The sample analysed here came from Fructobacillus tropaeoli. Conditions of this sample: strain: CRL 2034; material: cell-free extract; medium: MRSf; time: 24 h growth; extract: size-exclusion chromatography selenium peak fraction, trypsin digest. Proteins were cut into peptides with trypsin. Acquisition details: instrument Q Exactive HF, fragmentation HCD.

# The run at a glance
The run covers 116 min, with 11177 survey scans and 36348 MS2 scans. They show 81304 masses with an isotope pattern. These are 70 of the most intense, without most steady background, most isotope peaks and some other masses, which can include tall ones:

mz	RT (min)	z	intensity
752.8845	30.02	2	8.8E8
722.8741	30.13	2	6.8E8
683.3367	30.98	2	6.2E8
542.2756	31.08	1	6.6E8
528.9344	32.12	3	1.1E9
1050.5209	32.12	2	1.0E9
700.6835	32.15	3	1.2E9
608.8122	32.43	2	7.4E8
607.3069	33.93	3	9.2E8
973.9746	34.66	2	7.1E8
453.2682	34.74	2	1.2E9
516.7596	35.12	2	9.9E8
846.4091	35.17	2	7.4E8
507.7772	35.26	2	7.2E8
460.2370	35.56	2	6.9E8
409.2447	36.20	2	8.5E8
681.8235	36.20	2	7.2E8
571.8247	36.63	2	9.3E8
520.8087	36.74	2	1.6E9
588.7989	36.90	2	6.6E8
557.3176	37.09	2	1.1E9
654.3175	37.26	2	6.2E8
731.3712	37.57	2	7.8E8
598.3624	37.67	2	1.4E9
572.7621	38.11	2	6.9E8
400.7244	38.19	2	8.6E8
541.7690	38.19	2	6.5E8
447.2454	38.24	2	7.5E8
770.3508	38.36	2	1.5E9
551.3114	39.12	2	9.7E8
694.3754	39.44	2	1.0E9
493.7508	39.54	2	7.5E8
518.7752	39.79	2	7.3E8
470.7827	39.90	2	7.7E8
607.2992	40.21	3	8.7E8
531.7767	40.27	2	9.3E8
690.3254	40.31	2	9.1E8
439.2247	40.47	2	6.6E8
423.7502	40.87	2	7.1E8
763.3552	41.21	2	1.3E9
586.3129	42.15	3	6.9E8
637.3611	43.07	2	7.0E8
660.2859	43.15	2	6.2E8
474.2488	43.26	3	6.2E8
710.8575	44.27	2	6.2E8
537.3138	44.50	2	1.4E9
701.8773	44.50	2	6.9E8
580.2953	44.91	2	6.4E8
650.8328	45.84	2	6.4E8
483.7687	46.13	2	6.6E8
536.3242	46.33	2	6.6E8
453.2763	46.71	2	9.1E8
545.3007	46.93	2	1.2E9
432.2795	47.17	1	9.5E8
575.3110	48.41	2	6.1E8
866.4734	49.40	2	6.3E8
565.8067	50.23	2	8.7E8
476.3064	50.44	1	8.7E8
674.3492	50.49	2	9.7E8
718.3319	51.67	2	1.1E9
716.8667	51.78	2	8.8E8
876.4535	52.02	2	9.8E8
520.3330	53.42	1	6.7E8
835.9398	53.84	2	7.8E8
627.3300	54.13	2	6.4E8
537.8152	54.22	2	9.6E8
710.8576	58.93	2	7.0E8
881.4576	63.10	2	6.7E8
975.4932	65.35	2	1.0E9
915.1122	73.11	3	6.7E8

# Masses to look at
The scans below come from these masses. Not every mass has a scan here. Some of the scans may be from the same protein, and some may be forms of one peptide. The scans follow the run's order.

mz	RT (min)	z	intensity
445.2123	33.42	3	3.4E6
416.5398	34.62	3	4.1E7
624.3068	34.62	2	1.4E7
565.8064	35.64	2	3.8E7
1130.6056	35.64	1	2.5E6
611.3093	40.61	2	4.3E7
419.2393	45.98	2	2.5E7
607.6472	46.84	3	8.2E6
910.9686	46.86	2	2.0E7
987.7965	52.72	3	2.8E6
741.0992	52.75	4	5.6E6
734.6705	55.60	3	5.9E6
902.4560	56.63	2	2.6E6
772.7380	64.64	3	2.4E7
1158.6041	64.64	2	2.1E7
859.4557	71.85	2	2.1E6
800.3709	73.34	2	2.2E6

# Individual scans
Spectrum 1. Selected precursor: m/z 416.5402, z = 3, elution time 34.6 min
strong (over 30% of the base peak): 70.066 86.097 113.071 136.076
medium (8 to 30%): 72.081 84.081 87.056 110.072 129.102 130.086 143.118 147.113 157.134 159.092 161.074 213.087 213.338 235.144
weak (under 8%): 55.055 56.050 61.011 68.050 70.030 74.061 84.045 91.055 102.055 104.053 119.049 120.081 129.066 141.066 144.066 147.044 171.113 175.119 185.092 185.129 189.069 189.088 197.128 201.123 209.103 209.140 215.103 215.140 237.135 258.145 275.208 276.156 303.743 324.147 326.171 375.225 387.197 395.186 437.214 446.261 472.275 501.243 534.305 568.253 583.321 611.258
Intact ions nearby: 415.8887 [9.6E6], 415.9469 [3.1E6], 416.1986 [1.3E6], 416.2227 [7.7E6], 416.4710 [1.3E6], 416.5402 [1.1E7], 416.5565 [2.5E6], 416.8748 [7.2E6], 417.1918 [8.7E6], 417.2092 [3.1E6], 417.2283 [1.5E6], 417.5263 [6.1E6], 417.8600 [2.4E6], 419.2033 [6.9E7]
Peak assignments: 147.113 y1 | 74.061 y1^2 | 276.156 y2 | 375.225 y3 | 446.261 y4 | 583.321 y5 | 129.102 y1-18 | 130.086 y1-17 | 258.145 y2-18 | 235.144 a2 | 395.186 WHA internal | 437.214 HAVE internal | 72.081 immonium V | 84.045 immonium E-18 | 84.081 immonium K-17 | 102.055 immonium E | 110.072 immonium H | 136.076 immonium Y | 159.092 immonium W
Proposed sequence: YVDTWHAVEK
Est. probability: 0.99

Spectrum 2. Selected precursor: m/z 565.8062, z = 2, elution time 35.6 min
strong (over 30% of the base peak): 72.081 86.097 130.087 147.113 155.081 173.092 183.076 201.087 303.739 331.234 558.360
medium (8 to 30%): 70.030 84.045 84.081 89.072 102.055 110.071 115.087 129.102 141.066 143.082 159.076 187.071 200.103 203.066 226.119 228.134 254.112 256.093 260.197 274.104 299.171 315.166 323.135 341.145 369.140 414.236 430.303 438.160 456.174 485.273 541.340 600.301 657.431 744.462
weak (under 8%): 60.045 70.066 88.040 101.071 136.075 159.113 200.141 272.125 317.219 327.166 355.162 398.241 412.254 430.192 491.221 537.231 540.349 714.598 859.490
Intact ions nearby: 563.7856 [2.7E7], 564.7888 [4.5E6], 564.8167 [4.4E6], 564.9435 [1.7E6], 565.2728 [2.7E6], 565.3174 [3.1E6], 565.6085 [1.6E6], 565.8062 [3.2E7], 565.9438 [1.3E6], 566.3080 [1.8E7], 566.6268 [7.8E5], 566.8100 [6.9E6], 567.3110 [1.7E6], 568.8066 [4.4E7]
Peak assignments: 147.113 y1 | 260.197 y2 | 331.234 y3 | 430.303 y4 | 558.360 y5 | 657.431 y6 | 744.462 y7 | 859.490 y8 | 201.087 b2 | 272.125 b3 | 129.102 y1-18 | 130.087 y1-17 | 541.340 y5-17 | 183.076 b2-18 | 254.112 b3-18 | 369.140 b4-18 | 456.174 b5-18 | 102.055 a1 | 173.092 a2 | 115.087 AA-28 internal | 143.082 AA internal | 159.076 AD-28 internal | 187.071 AD internal | 200.141 VQ-28 internal | 203.066 DS internal | 228.134 VQ internal | 256.093 ADS-18 internal | 274.104 ADS internal | 299.171 QVA internal | 315.166 SVQ internal | 398.241 VQVA internal | 412.254 QVAI internal | 414.236 SVQV internal | 430.192 DSVQ internal | 60.045 immonium S | 72.081 immonium V | 84.045 immonium E-18 | 84.081 immonium K-17 | 86.097 immonium L/I | 88.040 immonium D | 101.071 immonium Q
Proposed sequence: EAADSVQVAIK
Est. probability: 0.99

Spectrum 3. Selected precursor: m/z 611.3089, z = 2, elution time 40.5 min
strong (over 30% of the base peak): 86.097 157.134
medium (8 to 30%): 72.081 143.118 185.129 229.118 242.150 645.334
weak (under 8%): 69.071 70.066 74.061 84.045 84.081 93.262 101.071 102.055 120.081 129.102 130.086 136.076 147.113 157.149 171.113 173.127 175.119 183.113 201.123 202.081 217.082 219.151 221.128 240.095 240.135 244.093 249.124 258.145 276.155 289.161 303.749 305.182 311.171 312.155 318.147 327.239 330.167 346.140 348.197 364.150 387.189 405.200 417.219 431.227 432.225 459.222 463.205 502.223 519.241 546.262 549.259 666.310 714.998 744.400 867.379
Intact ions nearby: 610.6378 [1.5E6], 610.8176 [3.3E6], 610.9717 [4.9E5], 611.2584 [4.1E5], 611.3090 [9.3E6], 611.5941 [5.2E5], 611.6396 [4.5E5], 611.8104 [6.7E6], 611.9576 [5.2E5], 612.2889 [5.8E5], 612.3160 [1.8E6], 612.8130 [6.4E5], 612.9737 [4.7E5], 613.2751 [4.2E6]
Peak assignments: 147.113 y1 | 276.155 y2 | 405.200 y3 | 519.241 y4 | 666.310 y5 | 867.379 y7 | 185.129 b2 | 242.150 b3 | 129.102 y1-18 | 130.086 y1-17 | 258.145 y2-18 | 387.189 y3-18 | 157.134 a2 | 143.118 IG-28 internal | 171.113 IG internal | 173.127 IS-28 internal | 183.113 IS-18 internal | 201.123 IS internal | 202.081 SN internal | 244.093 NE internal | 84.045 immonium E-18 | 84.081 immonium K-17 | 86.097 immonium L/I | 102.055 immonium E | 120.081 immonium F
Proposed sequence: AIGISNFNEEK
Est. probability: 0.99

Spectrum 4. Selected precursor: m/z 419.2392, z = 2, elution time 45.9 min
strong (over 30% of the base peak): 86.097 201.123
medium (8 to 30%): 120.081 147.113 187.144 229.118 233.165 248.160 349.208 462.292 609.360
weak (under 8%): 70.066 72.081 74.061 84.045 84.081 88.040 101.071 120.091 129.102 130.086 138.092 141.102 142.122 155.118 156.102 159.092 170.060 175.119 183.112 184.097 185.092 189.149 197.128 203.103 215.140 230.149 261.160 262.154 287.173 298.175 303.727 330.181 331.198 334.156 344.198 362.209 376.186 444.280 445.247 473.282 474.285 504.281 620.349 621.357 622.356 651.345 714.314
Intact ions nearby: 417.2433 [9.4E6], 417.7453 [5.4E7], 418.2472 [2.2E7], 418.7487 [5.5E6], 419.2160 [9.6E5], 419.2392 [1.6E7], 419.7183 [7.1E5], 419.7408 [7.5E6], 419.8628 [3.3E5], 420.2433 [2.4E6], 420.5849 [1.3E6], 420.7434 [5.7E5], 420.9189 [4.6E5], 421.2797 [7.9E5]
Peak assignments: 147.113 y1 | 248.160 y2 | 349.208 y3 | 462.292 y4 | 609.360 y5 | 229.118 b2 | 376.186 b3 | 129.102 y1-18 | 130.086 y1-17 | 230.149 y2-18 | 331.198 y3-18 | 444.280 y4-18 | 88.040 a1 | 201.123 a2 | 185.092 TT-18 internal | 187.144 IT-28 internal | 197.128 IT-18 internal | 203.103 TT internal | 215.140 IT internal | 233.165 LF-28 internal | 261.160 LF internal | 344.198 FIT-18 internal | 362.209 FIT internal | 74.061 immonium T | 84.081 immonium K-17 | 86.097 immonium L/I | 120.081 immonium F
Proposed sequence: DLFITTK
Est. probability: 0.99

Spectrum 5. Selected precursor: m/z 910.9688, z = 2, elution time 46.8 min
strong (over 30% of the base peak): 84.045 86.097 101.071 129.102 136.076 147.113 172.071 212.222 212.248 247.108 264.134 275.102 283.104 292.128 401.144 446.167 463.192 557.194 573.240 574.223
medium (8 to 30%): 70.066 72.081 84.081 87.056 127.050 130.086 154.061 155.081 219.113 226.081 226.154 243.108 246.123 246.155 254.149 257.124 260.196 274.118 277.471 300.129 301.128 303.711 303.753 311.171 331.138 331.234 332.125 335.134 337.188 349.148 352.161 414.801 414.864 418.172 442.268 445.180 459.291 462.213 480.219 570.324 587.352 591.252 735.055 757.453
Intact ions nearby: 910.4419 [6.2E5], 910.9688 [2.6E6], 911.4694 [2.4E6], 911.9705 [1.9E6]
Peak assignments: 147.113 y1 | 260.196 y2 | 331.234 y3 | 459.291 y4 | 587.352 y5 | 757.453 y7 | 292.128 b2 | 349.148 b3 | 463.192 b4 | 591.252 b5 | 129.102 y1-18 | 130.086 y1-17 | 442.268 y4-17 | 570.324 y5-17 | 274.118 b2-18 | 275.102 b2-17 | 331.138 b3-18 | 332.125 b3-17 | 445.180 b4-18 | 446.167 b4-17 | 573.240 b5-18 | 574.223 b5-17 | 101.071 a1 | 264.134 a2 | 155.081 PG internal | 172.071 GN internal | 243.108 NQ internal | 254.149 PGV internal | 257.124 QQ internal | 300.129 GNQ internal | 311.171 PGVG internal | 335.134 YGN internal | 70.066 immonium P | 72.081 immonium V | 84.045 immonium Q-17 | 84.081 immonium K-17 | 86.097 immonium L/I | 87.056 immonium N | 136.076 immonium Y
Proposed sequence: QYGNQPGVGYGIQQALK
Est. probability: 0.99

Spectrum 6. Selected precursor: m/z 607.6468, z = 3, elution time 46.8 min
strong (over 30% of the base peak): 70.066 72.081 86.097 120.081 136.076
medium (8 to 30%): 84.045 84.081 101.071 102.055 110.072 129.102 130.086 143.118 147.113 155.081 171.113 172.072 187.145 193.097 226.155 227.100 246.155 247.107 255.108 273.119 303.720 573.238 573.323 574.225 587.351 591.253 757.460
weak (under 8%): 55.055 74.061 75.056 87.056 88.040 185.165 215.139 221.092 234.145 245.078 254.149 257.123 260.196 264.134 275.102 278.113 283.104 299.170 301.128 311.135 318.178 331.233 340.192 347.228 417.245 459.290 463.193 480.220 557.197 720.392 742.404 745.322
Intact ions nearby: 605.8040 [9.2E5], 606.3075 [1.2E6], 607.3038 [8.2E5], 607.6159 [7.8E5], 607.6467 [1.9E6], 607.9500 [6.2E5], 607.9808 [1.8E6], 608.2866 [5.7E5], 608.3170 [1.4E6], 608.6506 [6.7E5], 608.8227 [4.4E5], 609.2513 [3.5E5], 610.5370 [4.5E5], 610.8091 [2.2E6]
Same neutral mass as scan 5, in a different charge state and at about the same time. Recurring here: that scan's b4, b5, y1, y2, y3, y4, y5 and y7.
Peak assignments: 147.113 y1 | 74.061 y1^2 | 260.196 y2 | 331.233 y3 | 459.290 y4 | 587.351 y5 | 757.460 y7 | 463.193 b4 | 591.253 b5 | 745.322 b7 | 129.102 y1-18 | 130.086 y1-17 | 275.102 b2-17 | 573.238 b5-18 | 574.225 b5-17 | 101.071 a1 | 264.134 a2 | 143.118 GI-28 internal | 155.081 PG internal | 171.113 GI internal | 172.072 GN internal | 193.097 YG-28 internal | 221.092 YG internal | 254.149 PGV internal | 257.123 QQ internal | 278.113 GYG internal | 299.170 GIQ internal | 70.066 immonium P | 72.081 immonium V | 84.045 immonium Q-17 | 84.081 immonium K-17 | 86.097 immonium L/I | 87.056 immonium N | 136.076 immonium Y
Proposed sequence: QYGNQPGVGYGIQQALK
Est. probability: 0.99

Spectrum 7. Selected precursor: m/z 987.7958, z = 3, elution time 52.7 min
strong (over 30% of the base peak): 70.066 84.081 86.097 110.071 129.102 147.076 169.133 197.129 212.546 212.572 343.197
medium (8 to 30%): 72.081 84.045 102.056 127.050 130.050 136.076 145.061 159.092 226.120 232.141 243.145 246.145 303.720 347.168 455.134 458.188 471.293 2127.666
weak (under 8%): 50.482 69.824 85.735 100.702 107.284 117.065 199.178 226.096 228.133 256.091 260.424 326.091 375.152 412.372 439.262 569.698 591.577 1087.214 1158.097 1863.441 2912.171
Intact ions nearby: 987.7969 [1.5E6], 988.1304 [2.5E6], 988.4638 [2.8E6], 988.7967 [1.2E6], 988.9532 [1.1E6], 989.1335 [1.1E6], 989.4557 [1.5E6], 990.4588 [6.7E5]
Peak assignments: 147.076 y1 | 246.145 y2 | 343.197 y3 | 471.293 y4 | 145.061 b2 | 375.152 b4 | 130.050 y1-17 | 228.133 y2-18 | 127.050 b2-18 | 256.091 b3-18 | 458.188 b5-18 | 117.065 a2 | 169.133 PV-28 internal | 197.129 PV internal | 243.145 NK internal | 70.066 immonium P | 72.081 immonium V | 84.045 immonium E-18 | 84.081 immonium K-17 | 86.097 immonium L/I | 102.056 immonium E | 110.071 immonium H | 136.076 immonium Y | 159.092 immonium W
Proposed sequence: GSETTGVKDEVSHWDDVEEYLNKPVQ
Est. probability: 0.60
Could also be: none of these (0.40)

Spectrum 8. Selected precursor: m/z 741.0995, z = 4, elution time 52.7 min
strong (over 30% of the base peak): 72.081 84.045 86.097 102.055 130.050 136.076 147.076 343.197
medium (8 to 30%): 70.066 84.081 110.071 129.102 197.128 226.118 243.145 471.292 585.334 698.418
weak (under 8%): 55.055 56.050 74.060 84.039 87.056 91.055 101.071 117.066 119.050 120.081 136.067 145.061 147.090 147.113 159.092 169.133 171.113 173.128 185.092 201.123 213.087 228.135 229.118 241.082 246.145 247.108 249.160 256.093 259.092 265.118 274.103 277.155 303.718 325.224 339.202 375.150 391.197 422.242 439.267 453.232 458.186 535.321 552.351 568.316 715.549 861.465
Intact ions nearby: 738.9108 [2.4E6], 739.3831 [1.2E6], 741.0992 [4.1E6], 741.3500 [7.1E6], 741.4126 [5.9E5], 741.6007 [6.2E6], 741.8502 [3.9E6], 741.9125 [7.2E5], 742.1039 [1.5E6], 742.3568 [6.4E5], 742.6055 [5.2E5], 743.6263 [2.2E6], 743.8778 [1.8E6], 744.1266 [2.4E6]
Peak assignments: 147.076 y1 | 246.145 y2 | 343.197 y3 | 471.292 y4 | 585.334 y5 | 698.418 y6 | 145.061 b2 | 274.103 b3 | 375.150 b4 | 130.050 y1-17 | 228.135 y2-18 | 229.118 y2-17 | 256.093 b3-18 | 458.186 b5-18 | 117.066 a2 | 169.133 PV-28 internal | 197.128 PV internal | 241.082 EE-18 internal | 243.145 NK internal | 249.160 YL-28 internal | 259.092 EE internal | 277.155 YL internal | 325.224 KPV internal | 391.197 YLN internal | 439.267 NKPV internal | 70.066 immonium P | 72.081 immonium V | 74.060 immonium T | 84.045 immonium E-18 | 84.081 immonium K-17 | 86.097 immonium L/I | 87.056 immonium N | 101.071 immonium Q | 102.055 immonium E | 110.071 immonium H | 136.076 immonium Y | 159.092 immonium W
Proposed sequence: GSETTGVKDEVSHWDDVEEYLNKPVQ
Est. probability: 0.90

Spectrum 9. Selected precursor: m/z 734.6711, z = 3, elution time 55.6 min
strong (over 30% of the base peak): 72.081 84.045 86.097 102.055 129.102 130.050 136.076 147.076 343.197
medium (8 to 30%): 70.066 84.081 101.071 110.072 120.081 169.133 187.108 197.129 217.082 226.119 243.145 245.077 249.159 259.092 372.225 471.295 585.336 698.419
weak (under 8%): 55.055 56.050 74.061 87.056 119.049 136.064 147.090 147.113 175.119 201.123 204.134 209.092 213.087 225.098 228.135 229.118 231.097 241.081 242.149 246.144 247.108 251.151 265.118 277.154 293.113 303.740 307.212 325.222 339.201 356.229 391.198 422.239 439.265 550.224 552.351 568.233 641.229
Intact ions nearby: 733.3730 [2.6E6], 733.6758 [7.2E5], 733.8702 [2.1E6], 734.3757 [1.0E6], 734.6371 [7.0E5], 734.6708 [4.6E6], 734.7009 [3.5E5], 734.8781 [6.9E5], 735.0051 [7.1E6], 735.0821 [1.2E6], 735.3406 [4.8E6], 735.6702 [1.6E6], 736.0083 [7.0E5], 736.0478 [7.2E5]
Compared with scan 8, this peptide measures about 759.38 Da lighter. The peaks in common include scan 8's y1, y2, y3, y4, y5 and y6.
Peak assignments: 147.076 y1 | 246.144 y2 | 343.197 y3 | 471.295 y4 | 585.336 y5 | 698.419 y6 | 245.077 b2 | 568.233 b5 | 130.050 y1-17 | 228.135 y2-18 | 229.118 y2-17 | 550.224 b5-18 | 217.082 a2 | 169.133 PV-28 internal | 187.108 VS internal | 197.129 PV internal | 225.098 SH internal | 231.097 EE-28 internal | 241.081 EE-18 internal | 243.145 NK internal | 249.159 YL-28 internal | 259.092 EE internal | 265.118 EY-28 internal | 277.154 YL internal | 293.113 EY internal | 325.222 KPV internal | 356.229 LNK internal | 391.198 YLN internal | 439.265 NKPV internal | 70.066 immonium P | 72.081 immonium V | 84.045 immonium E-18 | 84.081 immonium K-17 | 86.097 immonium L/I | 87.056 immonium N | 101.071 immonium Q | 102.055 immonium E | 110.072 immonium H | 136.076 immonium Y
Proposed sequence: DEVSHWDDVEEYLNKPVQ
Est. probability: 0.90

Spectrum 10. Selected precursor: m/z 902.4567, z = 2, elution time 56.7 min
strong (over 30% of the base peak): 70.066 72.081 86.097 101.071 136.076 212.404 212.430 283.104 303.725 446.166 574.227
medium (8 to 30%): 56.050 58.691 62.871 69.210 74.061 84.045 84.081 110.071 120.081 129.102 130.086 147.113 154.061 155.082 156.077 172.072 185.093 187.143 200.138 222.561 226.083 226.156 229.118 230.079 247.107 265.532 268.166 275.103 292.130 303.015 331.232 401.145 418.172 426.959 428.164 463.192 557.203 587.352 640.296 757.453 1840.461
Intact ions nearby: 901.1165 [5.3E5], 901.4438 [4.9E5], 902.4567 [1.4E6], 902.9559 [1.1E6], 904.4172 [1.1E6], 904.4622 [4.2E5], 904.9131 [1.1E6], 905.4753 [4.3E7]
Compared with scan 6, this peptide measures about 17.02 Da lighter. Recurring here: scan 6's y1, y3, y5 and y7. Shifted by that mass: that scan's b4 to 446.166, b5 to 574.227.
Peak assignments: 147.113 y1 | 331.232 y3 | 587.352 y5 | 757.453 y7 | 275.103 b2 | 446.166 b4 | 574.227 b5 | 129.102 y1-18 | 130.086 y1-17 | 428.164 b4-18 | 557.203 b5-17 | 84.045 a1 | 247.107 a2 | 418.172 a4 | 155.082 PG internal | 172.072 GN internal | 463.192 YGNQ internal | 70.066 immonium P | 72.081 immonium V | 84.081 immonium K-17 | 86.097 immonium L/I | 101.071 immonium Q | 136.076 immonium Y
Proposed sequence: [Gln->pyro-Glu]-QYGNQPGVGYGIQQALK
Est. probability: 0.90

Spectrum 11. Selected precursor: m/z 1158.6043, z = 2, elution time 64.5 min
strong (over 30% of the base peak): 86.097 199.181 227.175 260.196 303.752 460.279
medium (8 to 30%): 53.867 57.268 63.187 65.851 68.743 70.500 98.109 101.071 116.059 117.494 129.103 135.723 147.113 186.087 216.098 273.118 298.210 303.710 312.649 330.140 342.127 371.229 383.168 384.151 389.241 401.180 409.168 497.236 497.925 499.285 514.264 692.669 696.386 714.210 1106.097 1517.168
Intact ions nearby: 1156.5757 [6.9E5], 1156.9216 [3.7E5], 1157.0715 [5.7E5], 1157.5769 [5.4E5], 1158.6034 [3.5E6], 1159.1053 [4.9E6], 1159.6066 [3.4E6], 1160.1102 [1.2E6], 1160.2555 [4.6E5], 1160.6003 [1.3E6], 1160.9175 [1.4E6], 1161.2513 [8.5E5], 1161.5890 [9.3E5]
Peak assignments: 147.113 y1 | 260.196 y2 | 389.241 y3 | 460.279 y4 | 227.175 b2 | 298.210 b3 | 499.285 b5 | 129.103 y1-18 | 371.229 y3-18 | 199.181 a2 | 186.087 AN internal | 216.098 SQ internal | 273.118 ANS internal | 330.140 NSQ internal | 342.127 PDE internal | 401.180 ANSQ internal | 86.097 immonium L/I | 101.071 immonium Q
Proposed sequence: IIANSQIDDFVLSPDEVAEIK
Est. probability: 0.90

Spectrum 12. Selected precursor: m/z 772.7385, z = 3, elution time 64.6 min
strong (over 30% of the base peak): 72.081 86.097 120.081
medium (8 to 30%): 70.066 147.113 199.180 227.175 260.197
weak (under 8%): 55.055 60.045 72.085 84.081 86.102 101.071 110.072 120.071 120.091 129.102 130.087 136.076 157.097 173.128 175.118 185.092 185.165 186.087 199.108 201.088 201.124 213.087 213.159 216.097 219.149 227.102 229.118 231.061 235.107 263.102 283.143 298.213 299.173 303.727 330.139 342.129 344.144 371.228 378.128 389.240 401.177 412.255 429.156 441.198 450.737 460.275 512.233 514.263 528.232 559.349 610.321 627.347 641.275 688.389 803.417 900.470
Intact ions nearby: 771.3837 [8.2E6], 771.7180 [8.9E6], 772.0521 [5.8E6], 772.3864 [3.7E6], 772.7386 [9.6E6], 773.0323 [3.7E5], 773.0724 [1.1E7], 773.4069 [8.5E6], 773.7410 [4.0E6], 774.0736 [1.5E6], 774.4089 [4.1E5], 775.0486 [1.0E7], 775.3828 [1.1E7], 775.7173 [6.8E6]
Same neutral mass as scan 11, in a different charge state and at about the same time. The peaks in common include that scan's b2, b3, y1, y2, y3 and y4.
Peak assignments: 147.113 y1 | 260.197 y2 | 389.240 y3 | 460.275 y4 | 559.349 y5 | 688.389 y6 | 803.417 y7 | 900.470 y8 | 450.737 y8^2 | 227.175 b2 | 298.213 b3 | 412.255 b4 | 627.347 b6 | 129.102 y1-18 | 130.087 y1-17 | 371.228 y3-18 | 610.321 b6-17 | 199.180 a2 | 157.097 SP-28 internal | 173.128 LS-28 internal | 185.092 SP internal | 185.165 VL-28 internal | 186.087 AN internal | 201.088 AE internal | 201.124 LS internal | 213.087 PD internal | 213.159 VL internal | 216.097 SQ internal | 229.118 ID internal | 231.061 DD internal | 235.107 DF-28 internal | 263.102 DF internal | 299.173 IAN internal | 330.139 NSQ internal | 342.129 PDE internal | 344.144 IDD internal | 378.128 DDF internal | 401.177 ANSQ internal | 441.198 PDEV internal | 512.233 PDEVA internal | 641.275 PDEVAE internal | 60.045 immonium S | 70.066 immonium P | 72.081 immonium V | 84.081 immonium K-17 | 86.097 immonium L/I | 101.071 immonium Q | 120.081 immonium F
Proposed sequence: IIANSQIDDFVLSPDEVAEIK
Est. probability: 0.99

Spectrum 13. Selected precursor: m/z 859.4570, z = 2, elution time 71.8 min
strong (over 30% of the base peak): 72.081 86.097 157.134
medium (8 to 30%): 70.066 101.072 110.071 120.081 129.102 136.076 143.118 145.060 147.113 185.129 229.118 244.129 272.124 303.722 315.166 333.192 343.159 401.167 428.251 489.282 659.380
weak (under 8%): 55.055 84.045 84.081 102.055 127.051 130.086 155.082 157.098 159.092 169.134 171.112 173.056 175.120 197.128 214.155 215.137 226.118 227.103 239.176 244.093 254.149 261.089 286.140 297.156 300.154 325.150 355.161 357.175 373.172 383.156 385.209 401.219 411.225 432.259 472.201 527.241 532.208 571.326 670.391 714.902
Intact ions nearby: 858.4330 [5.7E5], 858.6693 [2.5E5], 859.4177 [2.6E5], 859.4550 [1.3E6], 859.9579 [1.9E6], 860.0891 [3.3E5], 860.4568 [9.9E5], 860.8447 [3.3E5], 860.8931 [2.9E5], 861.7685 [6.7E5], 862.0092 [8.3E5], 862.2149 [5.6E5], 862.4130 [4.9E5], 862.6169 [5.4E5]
Peak assignments: 147.113 y1 | 333.192 y2 | 432.259 y3 | 489.282 y4 | 659.380 y6 | 185.129 b2 | 300.154 b3 | 357.175 b4 | 129.102 y1-18 | 130.086 y1-17 | 157.134 a2 | 143.118 GL-28 internal | 145.060 N[Deamidated]G-28 internal | 157.098 GV internal | 169.134 PV-28 internal | 171.112 GL internal | 173.056 N[Deamidated]G internal | 197.128 PV internal | 229.118 VE internal | 244.093 AN[Deamidated]G internal | 261.089 EM internal | 272.124 N[Deamidated]GV internal | 286.140 GVE internal | 343.159 AN[Deamidated]GV internal | 401.167 N[Deamidated]GVE internal | 401.219 PVFG internal | 571.326 PVFGLG internal | 70.066 immonium P | 72.081 immonium V | 84.045 immonium E-18 | 84.081 immonium K-17 | 86.097 immonium L/I | 102.055 immonium E | 120.081 immonium F | 159.092 immonium W
Proposed sequence: LAN[Deamidated]GVEMPVFGLGVWK
Est. probability: 0.99

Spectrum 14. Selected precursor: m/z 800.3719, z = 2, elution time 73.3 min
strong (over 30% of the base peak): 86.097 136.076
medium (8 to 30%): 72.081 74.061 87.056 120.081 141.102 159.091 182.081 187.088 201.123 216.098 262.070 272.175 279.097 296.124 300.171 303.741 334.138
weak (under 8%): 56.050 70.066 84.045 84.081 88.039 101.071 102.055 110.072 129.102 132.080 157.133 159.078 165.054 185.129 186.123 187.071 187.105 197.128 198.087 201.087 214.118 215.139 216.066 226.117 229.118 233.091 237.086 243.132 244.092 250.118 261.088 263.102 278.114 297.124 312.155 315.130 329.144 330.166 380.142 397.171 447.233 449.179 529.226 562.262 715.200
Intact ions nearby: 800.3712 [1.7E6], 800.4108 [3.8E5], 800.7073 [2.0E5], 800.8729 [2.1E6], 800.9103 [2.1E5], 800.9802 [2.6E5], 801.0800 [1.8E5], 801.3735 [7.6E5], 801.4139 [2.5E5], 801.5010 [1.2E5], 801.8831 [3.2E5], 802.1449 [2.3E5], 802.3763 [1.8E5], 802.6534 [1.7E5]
Peak assignments: no assignments
Proposed sequence: no confident match

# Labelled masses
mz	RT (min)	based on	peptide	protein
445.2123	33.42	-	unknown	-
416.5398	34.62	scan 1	YVDTWHAVEK	Related to diketogulonate reductase (ARA1) (A0ABM9MMY5)
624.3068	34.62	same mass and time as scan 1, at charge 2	YVDTWHAVEK	Related to diketogulonate reductase (ARA1) (A0ABM9MMY5)
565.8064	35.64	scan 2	EAADSVQVAIK	Related to diketogulonate reductase (ARA1) (A0ABM9MMY5)
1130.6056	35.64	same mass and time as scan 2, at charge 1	EAADSVQVAIK	Related to diketogulonate reductase (ARA1) (A0ABM9MMY5)
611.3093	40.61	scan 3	AIGISNFNEEK	Related to diketogulonate reductase (ARA1) (A0ABM9MMY5)
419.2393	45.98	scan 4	DLFITTK	Related to diketogulonate reductase (ARA1) (A0ABM9MMY5)
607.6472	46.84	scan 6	QYGNQPGVGYGIQQALK	Related to diketogulonate reductase (ARA1) (A0ABM9MMY5)
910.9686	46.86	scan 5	QYGNQPGVGYGIQQALK	Related to diketogulonate reductase (ARA1) (A0ABM9MMY5)
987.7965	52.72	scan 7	GSETTGVKDEVSHWDDVEEYLNKPVQ (uncertain)	Related to diketogulonate reductase (ARA1) (A0ABM9MMY5), if the peptide is right
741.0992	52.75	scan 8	GSETTGVKDEVSHWDDVEEYLNKPVQ	Related to diketogulonate reductase (ARA1) (A0ABM9MMY5)
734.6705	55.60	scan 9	DEVSHWDDVEEYLNKPVQ	Related to diketogulonate reductase (ARA1) (A0ABM9MMY5)
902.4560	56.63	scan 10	[Gln->pyro-Glu]-QYGNQPGVGYGIQQALK	Related to diketogulonate reductase (ARA1) (A0ABM9MMY5)
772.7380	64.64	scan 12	IIANSQIDDFVLSPDEVAEIK	Related to diketogulonate reductase (ARA1) (A0ABM9MMY5)
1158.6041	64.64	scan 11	IIANSQIDDFVLSPDEVAEIK	Related to diketogulonate reductase (ARA1) (A0ABM9MMY5)
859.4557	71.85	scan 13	LAN[Deamidated]GVEMPVFGLGVWK	Related to diketogulonate reductase (ARA1) (A0ABM9MMY5)
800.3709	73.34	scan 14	unknown	-

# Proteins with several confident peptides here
- Scans 1, 2, 3, 4, 5, 6, 8, 9, 10, 11, 12 and 13: 9 peptides of Related to diketogulonate reductase (ARA1) (R53137_KAKDMLNK_00177, A0ABM9MMY5). These scans cover residues 41-56, 61-71, 82-98, 106-112, 152-161, 170-180, 272-292 and 311-336 of its 336 residues. Scan 7 may belong here too.